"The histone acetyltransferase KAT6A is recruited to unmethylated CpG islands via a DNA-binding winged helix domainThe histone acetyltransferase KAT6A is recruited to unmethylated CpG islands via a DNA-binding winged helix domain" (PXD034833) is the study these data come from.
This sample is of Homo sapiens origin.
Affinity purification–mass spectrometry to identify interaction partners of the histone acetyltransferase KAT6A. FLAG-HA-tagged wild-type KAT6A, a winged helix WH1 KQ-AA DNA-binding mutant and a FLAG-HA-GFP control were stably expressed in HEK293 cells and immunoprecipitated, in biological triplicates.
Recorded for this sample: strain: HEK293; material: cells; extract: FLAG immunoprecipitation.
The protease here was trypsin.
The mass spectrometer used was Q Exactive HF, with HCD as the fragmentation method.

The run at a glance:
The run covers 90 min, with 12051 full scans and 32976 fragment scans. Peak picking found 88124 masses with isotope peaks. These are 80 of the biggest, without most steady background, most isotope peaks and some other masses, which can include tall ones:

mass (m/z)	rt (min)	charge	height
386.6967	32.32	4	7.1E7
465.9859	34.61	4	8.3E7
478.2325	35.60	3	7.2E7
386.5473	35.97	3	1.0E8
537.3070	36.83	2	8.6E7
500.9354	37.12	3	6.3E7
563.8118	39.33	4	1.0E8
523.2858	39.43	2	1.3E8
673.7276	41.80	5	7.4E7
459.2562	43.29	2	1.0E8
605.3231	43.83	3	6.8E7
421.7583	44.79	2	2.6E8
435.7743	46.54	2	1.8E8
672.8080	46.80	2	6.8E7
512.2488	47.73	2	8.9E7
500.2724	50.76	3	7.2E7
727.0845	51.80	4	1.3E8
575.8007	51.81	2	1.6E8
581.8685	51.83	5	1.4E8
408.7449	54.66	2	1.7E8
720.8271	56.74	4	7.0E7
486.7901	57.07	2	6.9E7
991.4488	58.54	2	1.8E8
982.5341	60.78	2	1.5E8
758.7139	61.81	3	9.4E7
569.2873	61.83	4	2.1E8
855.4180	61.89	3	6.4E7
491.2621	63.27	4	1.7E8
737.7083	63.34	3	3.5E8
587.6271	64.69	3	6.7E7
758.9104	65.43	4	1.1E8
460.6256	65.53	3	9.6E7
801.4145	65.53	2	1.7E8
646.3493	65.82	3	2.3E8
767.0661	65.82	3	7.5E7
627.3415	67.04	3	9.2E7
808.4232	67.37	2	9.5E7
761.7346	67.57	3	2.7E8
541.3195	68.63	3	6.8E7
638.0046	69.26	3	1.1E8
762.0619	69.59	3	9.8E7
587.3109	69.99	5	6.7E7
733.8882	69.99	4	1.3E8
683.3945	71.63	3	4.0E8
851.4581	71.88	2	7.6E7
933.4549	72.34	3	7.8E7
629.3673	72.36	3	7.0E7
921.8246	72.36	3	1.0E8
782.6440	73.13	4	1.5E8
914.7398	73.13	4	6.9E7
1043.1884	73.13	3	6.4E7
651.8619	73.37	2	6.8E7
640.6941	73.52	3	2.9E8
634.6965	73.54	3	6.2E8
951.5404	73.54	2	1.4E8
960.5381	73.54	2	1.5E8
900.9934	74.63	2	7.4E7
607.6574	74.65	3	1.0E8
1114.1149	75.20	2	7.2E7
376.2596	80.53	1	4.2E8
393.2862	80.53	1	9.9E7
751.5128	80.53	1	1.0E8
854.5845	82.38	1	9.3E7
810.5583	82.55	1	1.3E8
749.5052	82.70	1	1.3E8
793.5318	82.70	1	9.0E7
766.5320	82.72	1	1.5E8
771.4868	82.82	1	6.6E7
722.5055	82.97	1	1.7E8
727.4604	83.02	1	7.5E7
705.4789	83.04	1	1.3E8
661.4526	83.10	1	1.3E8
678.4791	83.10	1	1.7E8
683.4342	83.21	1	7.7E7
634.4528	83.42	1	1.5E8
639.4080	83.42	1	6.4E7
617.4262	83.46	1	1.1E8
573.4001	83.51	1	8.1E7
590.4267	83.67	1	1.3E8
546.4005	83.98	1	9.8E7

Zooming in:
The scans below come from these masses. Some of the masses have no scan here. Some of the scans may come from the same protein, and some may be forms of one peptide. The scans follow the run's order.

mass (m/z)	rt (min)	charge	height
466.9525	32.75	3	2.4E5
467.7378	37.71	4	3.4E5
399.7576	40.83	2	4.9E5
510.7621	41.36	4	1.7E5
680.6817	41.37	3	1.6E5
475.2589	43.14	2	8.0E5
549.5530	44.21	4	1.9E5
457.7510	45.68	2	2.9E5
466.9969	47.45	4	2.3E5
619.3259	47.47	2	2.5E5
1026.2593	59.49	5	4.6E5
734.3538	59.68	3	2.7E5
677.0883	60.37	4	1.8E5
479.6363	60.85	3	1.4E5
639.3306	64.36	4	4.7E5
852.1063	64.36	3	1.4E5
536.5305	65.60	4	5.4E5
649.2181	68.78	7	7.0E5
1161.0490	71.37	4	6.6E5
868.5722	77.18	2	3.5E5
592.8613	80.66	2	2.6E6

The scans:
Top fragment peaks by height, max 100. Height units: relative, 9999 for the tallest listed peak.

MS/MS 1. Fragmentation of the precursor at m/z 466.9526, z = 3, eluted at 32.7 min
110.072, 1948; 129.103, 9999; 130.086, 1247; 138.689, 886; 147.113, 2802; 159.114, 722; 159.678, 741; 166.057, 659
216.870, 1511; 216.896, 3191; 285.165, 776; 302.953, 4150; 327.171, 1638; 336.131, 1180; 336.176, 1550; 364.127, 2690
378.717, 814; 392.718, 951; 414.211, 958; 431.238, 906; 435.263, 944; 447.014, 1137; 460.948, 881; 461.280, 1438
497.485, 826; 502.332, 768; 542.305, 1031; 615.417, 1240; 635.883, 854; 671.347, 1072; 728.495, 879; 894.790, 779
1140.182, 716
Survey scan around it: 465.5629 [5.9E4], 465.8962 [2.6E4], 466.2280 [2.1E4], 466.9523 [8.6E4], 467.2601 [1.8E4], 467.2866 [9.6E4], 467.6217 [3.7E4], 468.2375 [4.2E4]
Likeliest peptide: RQEKELLNLKK (prob. 99%)
Source protein: Protein LTV1 homolog (LTV1, Q96GA3)
Assignments: 129.103 y1-H2O, 147.113 y1, 327.171 b5-H2O++, 336.176 b5++, 461.280 precursor-NH3+++, 130.086 y1-NH3, 615.417 y5, 671.347 b5, 542.305 b4, 414.211 b3, 392.718 b6++, 460.948 precursor-H2O+++, 728.495 y6, 285.165 b2, 502.332 y4

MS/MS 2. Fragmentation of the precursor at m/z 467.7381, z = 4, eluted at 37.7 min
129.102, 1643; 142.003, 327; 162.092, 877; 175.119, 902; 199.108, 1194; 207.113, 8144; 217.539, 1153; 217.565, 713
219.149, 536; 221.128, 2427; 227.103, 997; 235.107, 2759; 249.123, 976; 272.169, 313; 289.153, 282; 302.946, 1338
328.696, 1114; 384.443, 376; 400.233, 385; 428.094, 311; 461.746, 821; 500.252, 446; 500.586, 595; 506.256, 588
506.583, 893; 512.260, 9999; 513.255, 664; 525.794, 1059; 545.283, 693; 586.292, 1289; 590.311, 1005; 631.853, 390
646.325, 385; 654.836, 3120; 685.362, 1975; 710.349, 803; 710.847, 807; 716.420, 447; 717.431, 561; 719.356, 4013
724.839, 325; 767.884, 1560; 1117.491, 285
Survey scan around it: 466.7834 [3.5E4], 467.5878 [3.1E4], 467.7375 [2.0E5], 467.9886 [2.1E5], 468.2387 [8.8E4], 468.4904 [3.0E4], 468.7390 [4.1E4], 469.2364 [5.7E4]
Likeliest peptide: SFVPEEEKHEERVPR (prob. 99%)
Source protein: PHD finger protein 14 (PHF14, O94880)
Assignments: 512.260 y12+++, 207.113 a2, 719.356 y11++, 654.836 y10++, 235.107 b2, 767.884 y12++, 199.108 PE-CO internal, 328.696 y5++, 525.794 y8++, 590.311 y9++, 227.103 PE internal, 175.119 y1, 461.746 y7++, 710.847 y11-NH3++, 710.349 y11-H2O++, 545.283 y13+++, 646.325 y10-NH3++, 384.443 y12++++, 272.169 y2

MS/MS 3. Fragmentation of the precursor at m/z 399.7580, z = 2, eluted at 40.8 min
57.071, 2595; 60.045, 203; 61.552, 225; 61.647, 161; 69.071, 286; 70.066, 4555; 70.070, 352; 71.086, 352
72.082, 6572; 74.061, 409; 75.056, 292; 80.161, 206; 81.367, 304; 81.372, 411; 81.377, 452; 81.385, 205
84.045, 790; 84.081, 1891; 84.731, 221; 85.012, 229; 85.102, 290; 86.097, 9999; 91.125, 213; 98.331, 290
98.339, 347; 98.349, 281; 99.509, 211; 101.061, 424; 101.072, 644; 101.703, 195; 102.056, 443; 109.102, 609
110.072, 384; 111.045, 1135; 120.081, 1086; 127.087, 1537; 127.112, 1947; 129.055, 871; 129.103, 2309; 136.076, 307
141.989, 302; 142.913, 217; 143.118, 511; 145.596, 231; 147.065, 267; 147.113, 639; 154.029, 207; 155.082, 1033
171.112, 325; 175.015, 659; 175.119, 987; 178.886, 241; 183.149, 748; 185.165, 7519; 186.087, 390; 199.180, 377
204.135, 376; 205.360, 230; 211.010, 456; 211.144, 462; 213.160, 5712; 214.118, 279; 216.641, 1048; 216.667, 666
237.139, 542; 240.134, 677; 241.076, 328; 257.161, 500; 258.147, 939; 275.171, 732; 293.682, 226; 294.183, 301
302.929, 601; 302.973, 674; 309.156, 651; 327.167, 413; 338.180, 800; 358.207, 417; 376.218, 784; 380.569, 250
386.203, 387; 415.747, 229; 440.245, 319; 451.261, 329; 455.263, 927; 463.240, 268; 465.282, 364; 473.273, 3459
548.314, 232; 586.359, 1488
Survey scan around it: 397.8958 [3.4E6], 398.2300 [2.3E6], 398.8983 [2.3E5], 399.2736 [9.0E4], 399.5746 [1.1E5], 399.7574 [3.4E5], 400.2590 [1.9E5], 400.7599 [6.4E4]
Likeliest peptide: VLLPTQK (prob. 95%)
Source protein: Protein LTV1 homolog (LTV1, Q96GA3)
Assignments: 86.097 immonium L/I, 185.165 a2, 72.082 immonium V, 213.160 b2, 70.066 immonium P, 473.273 y4, 129.103 y1-H2O, 84.081 immonium K-NH3, 586.359 y5, 258.147 y2-NH3, 455.263 y4-H2O, 84.045 immonium Q-NH3, 376.218 y3, 183.149 LP-CO internal, 275.171 y2, 309.156 PTQ-H2O internal, 101.072 immonium Q, 147.113 y1, 237.139 y4++, 257.161 y2-H2O, 211.144 LP internal, 358.207 y3-H2O, 327.167 PTQ internal, 74.061 immonium T, 293.682 y5++

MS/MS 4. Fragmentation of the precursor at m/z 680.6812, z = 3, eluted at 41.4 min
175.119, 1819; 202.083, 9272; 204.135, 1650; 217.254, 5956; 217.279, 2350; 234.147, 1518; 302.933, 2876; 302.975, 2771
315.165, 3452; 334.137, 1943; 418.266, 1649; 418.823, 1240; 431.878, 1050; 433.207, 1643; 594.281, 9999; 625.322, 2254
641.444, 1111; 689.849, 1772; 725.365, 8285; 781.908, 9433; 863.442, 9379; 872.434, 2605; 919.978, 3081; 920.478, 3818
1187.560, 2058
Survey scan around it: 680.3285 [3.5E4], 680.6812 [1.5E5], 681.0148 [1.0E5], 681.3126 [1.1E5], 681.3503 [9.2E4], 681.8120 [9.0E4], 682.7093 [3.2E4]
Likeliest peptide: SNLYIAESTSGRGQC(+57.02)LKR (prob. 90%)
Source protein: Large ribosomal subunit protein uL22m (MRPL22, Q9NWU5)
Assignments: 781.908 y14++, 863.442 y15++, 202.083 b2, 725.365 y13++, 920.478 y16++ isotope, 315.165 b3, 919.978 y16++, 625.322 y11++, 175.119 y1, 689.849 y12++

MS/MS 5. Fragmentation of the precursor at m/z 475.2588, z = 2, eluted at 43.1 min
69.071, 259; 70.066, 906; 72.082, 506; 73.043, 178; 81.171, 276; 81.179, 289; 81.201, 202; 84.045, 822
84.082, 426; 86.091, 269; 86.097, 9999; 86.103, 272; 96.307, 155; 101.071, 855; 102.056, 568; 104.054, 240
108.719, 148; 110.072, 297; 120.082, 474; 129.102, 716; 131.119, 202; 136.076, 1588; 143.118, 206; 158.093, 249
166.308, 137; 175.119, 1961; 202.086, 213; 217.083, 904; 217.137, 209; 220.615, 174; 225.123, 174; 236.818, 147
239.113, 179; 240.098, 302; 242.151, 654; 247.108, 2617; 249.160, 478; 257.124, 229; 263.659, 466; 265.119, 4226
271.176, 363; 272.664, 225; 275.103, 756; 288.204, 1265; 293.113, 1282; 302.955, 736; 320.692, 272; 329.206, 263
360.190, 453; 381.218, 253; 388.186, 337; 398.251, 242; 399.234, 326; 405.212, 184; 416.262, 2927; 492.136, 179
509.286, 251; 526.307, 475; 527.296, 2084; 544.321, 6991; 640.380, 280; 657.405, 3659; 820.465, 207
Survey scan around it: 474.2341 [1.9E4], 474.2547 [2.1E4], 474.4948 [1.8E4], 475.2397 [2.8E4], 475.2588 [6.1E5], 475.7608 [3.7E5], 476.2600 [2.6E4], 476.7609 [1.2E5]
Likeliest peptide: EYIQQLR (prob. 98%)
Source protein: Large ribosomal subunit protein uL22m (MRPL22, Q9NWU5) (or a close relative)
Assignments: 86.097 immonium L/I, 544.321 y4, 265.119 a2, 657.405 y5, 416.262 y3, 527.296 y4-NH3, 175.119 y1, 136.076 immonium Y, 293.113 b2, 288.204 y2, 101.071 immonium Q, 84.045 immonium E-H2O, 275.103 b2-H2O, 242.151 IQ internal, 102.056 a1, 526.307 y4-H2O, 271.176 y2-NH3, 388.186 b3-H2O, 399.234 y3-NH3, 640.380 y5-NH3, 320.692 y5-NH3++, 329.206 y5++, 158.093 y1-NH3, 398.251 y3-H2O, 257.124 QQ internal, 272.664 y4++, 820.465 y6, 405.212 YIQ internal

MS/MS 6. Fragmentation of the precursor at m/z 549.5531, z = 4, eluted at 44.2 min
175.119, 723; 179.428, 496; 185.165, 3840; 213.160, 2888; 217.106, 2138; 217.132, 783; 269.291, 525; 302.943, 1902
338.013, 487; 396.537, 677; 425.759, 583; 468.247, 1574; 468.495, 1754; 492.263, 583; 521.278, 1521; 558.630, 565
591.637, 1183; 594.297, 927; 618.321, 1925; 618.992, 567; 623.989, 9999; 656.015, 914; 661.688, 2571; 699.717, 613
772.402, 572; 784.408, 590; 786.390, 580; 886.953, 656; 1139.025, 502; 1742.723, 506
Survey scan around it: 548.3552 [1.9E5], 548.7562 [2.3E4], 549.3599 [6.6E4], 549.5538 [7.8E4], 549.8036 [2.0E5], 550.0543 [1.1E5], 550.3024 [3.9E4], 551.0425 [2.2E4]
Likeliest peptide: VLLPTQKIDNEERRAEQR (prob. 90%)
Source protein: Protein LTV1 homolog (LTV1, Q96GA3)
Assignments: 623.989 y15+++, 185.165 a2, 213.160 b2, 661.688 y16+++, 468.495 y15++++ isotope, 468.247 y15++++, 591.637 y14+++, 594.297 y9++, 175.119 y1, 396.537 y9+++, 886.953 y14++, 772.402 y12++

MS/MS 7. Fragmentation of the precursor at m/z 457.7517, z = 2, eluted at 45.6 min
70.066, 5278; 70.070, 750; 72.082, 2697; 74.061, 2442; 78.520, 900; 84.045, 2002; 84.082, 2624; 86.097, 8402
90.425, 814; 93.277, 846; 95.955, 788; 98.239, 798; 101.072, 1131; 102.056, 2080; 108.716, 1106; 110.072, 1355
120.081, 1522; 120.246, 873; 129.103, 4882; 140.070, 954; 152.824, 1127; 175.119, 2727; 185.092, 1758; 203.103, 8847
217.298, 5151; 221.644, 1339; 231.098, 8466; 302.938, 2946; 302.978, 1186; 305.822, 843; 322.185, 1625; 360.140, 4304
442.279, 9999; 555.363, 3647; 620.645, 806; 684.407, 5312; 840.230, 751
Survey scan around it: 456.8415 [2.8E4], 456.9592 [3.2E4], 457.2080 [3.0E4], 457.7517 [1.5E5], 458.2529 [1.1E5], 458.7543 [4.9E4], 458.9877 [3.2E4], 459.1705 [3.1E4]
Likeliest peptide: TEELPLGR (prob. 98%)
Source protein: Glutaminyl-peptide cyclotransferase-like protein (QPCTL, Q9NXS2)
Assignments: 442.279 y4, 203.103 a2, 231.098 b2, 86.097 immonium L/I, 684.407 y6, 70.066 immonium P, 360.140 b3, 555.363 y5, 175.119 y1, 74.061 a1, 102.056 immonium E, 84.045 immonium E-H2O, 221.644 y4++

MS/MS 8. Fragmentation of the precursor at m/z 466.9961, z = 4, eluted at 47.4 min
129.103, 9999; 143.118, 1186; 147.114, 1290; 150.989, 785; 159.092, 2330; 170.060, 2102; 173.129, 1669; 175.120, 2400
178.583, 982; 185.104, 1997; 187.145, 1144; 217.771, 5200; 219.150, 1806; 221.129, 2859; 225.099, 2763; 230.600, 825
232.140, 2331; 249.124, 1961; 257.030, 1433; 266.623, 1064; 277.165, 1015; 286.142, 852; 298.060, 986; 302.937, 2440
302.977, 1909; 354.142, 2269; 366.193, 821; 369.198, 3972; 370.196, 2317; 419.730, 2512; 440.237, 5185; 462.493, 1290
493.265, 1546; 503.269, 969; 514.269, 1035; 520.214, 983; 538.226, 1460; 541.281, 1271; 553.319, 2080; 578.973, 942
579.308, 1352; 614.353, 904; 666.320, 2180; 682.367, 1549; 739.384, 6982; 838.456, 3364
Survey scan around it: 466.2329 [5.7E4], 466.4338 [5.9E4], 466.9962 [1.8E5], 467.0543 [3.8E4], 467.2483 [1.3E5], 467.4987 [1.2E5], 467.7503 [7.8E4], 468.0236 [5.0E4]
Likeliest peptide: HSEPSKLTFVGELAHGR (prob. 99%)
Source protein: Endoplasmic reticulum mannosyl-oligosaccharide 1,2-alpha-mannosidase (MAN1B1, Q9UKM7)
Assignments: 739.384 y7, 440.237 y4, 369.198 y3, 838.456 y8, 221.129 TF-CO internal, 225.099 b2, 419.730 y8++, 175.120 y1, 232.140 y2, 370.196 y7++, 354.142 b3, 666.320 b6, 553.319 y5, 185.104 y3++, 249.124 TF internal, 682.367 y6, 493.265 y9++, 538.226 b5, 462.493 precursor-H2O++++, 514.269 b9++, 277.165 y5++, 520.214 b5-H2O, 286.142 VGE internal

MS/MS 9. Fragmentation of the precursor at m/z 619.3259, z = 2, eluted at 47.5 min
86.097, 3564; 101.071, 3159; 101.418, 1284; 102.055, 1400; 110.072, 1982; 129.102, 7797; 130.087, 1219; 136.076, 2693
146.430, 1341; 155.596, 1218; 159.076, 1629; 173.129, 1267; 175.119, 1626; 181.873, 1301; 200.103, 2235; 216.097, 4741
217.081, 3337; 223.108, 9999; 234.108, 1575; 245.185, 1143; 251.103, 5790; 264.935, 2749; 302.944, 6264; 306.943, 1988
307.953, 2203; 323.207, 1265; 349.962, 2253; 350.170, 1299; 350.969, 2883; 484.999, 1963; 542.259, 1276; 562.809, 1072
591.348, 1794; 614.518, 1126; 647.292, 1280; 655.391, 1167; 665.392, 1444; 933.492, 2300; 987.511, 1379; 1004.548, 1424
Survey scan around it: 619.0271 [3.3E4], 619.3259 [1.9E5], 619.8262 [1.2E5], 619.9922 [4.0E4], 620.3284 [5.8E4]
Likeliest peptide: SYVKLPSASAQS (prob. 90%)
Source protein: Large ribosomal subunit protein uL2m (MRPL2, Q5T653)
Assignments: 223.108 a2, 251.103 b2, 216.097 y2-H2O, 86.097 immonium L/I, 217.081 y2-NH3, 101.071 immonium Q, 136.076 immonium Y, 933.492 b9, 200.103 AQ internal, 591.348 b5, 159.076 SA internal, 234.108 y2, 1004.548 b10, 987.511 b10-NH3, 350.170 b3, 647.292 y7, 542.259 PSASAQ internal

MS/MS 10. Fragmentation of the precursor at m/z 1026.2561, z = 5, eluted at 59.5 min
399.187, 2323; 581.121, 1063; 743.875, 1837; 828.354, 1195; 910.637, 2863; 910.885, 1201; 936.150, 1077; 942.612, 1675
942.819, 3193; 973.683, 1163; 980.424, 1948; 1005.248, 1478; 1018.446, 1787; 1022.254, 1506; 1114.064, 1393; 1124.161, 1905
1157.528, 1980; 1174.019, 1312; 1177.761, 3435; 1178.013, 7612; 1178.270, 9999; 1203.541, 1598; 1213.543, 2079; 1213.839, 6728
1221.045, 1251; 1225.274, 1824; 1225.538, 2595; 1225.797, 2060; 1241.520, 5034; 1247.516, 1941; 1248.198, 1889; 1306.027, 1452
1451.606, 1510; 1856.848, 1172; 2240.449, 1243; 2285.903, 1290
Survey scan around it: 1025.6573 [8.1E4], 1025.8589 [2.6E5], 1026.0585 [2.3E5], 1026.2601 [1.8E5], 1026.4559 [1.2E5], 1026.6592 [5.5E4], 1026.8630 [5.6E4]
Likeliest peptide: unidentified

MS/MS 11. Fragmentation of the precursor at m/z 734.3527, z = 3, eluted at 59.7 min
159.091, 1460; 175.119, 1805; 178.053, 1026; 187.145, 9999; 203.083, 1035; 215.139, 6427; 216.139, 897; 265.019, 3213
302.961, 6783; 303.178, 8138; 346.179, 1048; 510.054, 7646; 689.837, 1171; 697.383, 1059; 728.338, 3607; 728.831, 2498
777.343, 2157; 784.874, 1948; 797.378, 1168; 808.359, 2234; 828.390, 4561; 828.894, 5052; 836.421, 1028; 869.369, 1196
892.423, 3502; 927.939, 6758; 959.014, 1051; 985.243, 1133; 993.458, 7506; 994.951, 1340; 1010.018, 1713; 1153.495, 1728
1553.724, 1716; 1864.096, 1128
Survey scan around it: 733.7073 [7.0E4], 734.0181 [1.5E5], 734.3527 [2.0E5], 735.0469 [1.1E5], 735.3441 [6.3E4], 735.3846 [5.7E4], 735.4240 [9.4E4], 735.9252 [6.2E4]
Likeliest peptide: unidentified

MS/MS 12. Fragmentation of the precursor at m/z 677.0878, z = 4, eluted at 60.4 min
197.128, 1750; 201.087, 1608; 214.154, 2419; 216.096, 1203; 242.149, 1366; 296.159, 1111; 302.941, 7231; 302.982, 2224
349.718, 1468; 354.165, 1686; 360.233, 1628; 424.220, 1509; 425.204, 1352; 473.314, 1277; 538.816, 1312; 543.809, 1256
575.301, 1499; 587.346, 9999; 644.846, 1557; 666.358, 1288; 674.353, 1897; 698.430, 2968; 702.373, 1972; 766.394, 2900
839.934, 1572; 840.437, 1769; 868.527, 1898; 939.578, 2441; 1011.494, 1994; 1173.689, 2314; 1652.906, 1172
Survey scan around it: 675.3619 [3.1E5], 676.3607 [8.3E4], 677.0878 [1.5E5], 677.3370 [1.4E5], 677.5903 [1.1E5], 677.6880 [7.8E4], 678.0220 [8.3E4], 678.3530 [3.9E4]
Likeliest peptide: QLEALENDNFQDDPHAGLPQLGKR (prob. 99%)
Source protein: Zinc finger HIT domain-containing protein 1 (ZNHIT1, O43257)
Assignments: 587.346 y11++, 698.430 y6, 766.394 y14++, 939.578 y9, 214.154 a2, 1173.689 y11, 1011.494 y18++, 702.373 y13++, 868.527 y8, 840.437 y15++ isotope, 354.165 b3-NH3, 360.233 y3, 201.087 EA internal, 839.934 y15++, 424.220 b4-H2O, 349.718 y6++, 242.149 b2, 425.204 b4-NH3, 538.816 y10++, 666.358 b6-H2O, 473.314 y4

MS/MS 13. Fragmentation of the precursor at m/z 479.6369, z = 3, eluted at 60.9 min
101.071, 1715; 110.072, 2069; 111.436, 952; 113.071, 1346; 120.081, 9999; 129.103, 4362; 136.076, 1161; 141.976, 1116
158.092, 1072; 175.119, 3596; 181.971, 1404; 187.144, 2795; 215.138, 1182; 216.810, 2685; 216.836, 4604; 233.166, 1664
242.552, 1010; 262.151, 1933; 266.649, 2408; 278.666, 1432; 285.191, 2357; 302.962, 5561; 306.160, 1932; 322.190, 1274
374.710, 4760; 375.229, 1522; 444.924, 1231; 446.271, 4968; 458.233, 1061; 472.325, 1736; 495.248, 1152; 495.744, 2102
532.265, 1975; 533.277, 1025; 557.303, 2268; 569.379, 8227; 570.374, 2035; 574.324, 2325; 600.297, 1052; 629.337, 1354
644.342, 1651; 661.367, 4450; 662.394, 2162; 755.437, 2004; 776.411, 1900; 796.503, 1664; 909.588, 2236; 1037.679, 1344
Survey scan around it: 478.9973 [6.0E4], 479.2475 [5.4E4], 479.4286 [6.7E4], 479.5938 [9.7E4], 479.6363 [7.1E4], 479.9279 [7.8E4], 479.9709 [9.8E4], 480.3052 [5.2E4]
Likeliest peptide: ITGQKLNIPAILR (prob. 99%)
Source protein: PHD finger protein 14 (PHF14, O94880)
Assignments: 569.379 y5, 175.119 y1, 187.144 a2, 285.191 y5++, 909.588 y8, 755.437 b7, 472.325 y4, 101.071 immonium Q, 796.503 y7, 1037.679 y9, 215.138 b2, 158.092 y1-NH3

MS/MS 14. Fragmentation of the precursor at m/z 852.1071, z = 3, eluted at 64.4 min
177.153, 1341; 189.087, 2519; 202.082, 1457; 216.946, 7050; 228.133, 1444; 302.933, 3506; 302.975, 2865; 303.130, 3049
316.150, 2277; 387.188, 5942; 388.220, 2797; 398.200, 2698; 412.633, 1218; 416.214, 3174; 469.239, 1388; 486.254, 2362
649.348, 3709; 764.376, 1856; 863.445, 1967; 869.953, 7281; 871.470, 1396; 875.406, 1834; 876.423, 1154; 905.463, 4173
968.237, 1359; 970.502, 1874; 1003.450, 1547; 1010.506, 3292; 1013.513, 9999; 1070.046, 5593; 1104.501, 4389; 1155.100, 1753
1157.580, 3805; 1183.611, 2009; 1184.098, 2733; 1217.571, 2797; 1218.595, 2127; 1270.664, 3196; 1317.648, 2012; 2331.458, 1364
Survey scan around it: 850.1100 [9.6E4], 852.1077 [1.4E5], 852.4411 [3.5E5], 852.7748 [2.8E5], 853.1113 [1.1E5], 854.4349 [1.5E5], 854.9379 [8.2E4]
Likeliest peptide: TSGGLLSEAPNEKLFFVDTGSKEK (prob. 99%)
Source protein: Ribosome biogenesis protein NOP53 (NOP53, Q9NZM5)
Assignments: 1013.513 y18++, 869.953 y15++, 1070.046 y19++, 905.463 y16++, 1157.580 y10, 649.348 y6, 1010.506 y9, 1270.664 y11, 416.214 b5, 303.130 b4, 388.220 a5, 398.200 b5-H2O, 189.087 b2, 316.150 VDT internal, 1183.611 y22++, 863.445 y8, 764.376 y7, 1155.100 y21++, 202.082 SGG internal, 228.133 GGL internal, 469.239 PNEK internal

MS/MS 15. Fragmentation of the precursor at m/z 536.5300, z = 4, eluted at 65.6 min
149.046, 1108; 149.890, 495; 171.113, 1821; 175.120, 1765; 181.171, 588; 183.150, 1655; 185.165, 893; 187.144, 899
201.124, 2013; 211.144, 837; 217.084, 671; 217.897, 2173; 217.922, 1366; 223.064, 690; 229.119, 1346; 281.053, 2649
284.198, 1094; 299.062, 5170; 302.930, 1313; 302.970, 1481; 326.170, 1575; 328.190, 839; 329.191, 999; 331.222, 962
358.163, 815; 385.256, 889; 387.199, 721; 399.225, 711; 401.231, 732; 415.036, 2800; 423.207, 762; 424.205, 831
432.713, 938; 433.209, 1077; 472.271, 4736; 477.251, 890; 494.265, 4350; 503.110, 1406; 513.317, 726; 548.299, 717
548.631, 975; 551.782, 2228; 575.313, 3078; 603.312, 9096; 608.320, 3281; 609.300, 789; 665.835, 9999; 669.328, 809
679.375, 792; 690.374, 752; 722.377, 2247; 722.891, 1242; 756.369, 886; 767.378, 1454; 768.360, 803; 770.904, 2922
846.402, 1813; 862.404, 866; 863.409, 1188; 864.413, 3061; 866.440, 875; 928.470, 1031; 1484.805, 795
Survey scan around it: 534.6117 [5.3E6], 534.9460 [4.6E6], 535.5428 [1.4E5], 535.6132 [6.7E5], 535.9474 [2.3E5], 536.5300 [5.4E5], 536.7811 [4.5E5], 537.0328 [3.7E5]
Likeliest peptide: RMLAMPIDLDTLSPEERR (prob. 99%)
Source protein: Large ribosomal subunit protein mL55 (MRPL55, Q7Z7F7)
Assignments: 665.835 y11++, 603.312 b5, 472.271 b4, 494.265 y8++, 608.320 y10++, 575.313 a5, 770.904 y13++, 722.377 y12++, 551.782 y9++, 201.124 b3++, 175.120 y1, 183.150 PI-CO internal, 326.170 PID internal, 229.119 ID internal, 928.470 b8, 331.222 y2, 756.369 y6-NH3, 211.144 PI internal, 669.328 y5-NH3, 401.231 b3, 387.199 y6++, 399.225 TLSP internal, 217.084 DT internal

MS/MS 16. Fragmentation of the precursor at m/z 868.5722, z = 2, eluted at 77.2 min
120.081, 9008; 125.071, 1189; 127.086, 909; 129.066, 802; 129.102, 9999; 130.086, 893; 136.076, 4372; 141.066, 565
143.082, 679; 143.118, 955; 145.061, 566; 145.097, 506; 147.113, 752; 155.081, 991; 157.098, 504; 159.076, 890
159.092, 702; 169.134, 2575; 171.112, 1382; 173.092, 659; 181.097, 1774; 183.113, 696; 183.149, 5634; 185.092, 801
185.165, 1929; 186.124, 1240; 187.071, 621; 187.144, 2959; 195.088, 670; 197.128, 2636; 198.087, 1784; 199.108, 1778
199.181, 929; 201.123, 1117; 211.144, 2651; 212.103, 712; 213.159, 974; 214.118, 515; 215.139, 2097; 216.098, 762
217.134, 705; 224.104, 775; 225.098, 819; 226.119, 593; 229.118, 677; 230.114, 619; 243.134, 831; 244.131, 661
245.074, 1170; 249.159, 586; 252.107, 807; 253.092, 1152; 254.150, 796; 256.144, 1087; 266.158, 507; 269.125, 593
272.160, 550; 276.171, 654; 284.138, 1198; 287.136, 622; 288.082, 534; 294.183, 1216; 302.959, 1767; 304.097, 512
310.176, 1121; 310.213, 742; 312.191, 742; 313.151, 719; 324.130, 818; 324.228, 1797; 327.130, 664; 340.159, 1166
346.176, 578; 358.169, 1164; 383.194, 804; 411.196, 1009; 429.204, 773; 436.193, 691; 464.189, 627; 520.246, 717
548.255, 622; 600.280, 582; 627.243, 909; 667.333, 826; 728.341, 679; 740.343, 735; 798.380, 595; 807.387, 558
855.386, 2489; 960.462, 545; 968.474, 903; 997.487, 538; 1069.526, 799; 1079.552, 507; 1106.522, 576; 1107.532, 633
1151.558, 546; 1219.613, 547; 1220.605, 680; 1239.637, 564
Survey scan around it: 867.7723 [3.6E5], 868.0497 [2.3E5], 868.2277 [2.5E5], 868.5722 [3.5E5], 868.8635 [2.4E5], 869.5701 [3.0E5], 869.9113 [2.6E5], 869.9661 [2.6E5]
Likeliest peptide: unknown

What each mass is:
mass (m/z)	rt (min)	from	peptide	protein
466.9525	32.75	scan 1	RQEKELLNLKK	LTV1
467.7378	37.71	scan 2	SFVPEEEKHEERVPR	PHF14
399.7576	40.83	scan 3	VLLPTQK	LTV1
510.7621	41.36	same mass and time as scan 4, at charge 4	SNLYIAESTSGRGQC(+57.02)LKR	MRPL22
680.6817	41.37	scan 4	SNLYIAESTSGRGQC(+57.02)LKR	MRPL22
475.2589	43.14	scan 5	EYIQQLR	MRPL22 (or a close relative)
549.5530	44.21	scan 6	VLLPTQKIDNEERRAEQR	LTV1
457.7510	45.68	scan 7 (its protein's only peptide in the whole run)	TEELPLGR	QPCTL (rests on one peptide)
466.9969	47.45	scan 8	HSEPSKLTFVGELAHGR	MAN1B1
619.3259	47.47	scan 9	SYVKLPSASAQS	MRPL2
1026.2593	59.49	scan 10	unknown	-
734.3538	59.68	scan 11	unknown	-
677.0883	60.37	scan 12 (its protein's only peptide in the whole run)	QLEALENDNFQDDPHAGLPQLGKR	ZNHIT1 (rests on one peptide)
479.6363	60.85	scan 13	ITGQKLNIPAILR	PHF14
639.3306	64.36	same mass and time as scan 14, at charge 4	TSGGLLSEAPNEKLFFVDTGSKEK	NOP53
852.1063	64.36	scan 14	TSGGLLSEAPNEKLFFVDTGSKEK	NOP53
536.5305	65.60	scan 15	RMLAMPIDLDTLSPEERR	MRPL55
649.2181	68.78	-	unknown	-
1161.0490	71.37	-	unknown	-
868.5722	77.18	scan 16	unknown	-
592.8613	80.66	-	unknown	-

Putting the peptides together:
- Scans 1, 3 and 6: 3 peptides of Protein LTV1 homolog (LTV1, Q96GA3). These scans cover residues 39-56 and 458-468 of its 475 residues.
- Scans 2 and 13: 2 peptides of PHD finger protein 14 (PHF14, O94880). These scans cover residues 689-701 and 835-849 of its 948 residues.
- Scans 4 and 5: 2 peptides of Large ribosomal subunit protein uL22m (MRPL22, Q9NWU5). These scans cover residues 132-149 and 192-198 of its 206 residues. 1 of the peptides could also come from a close relative.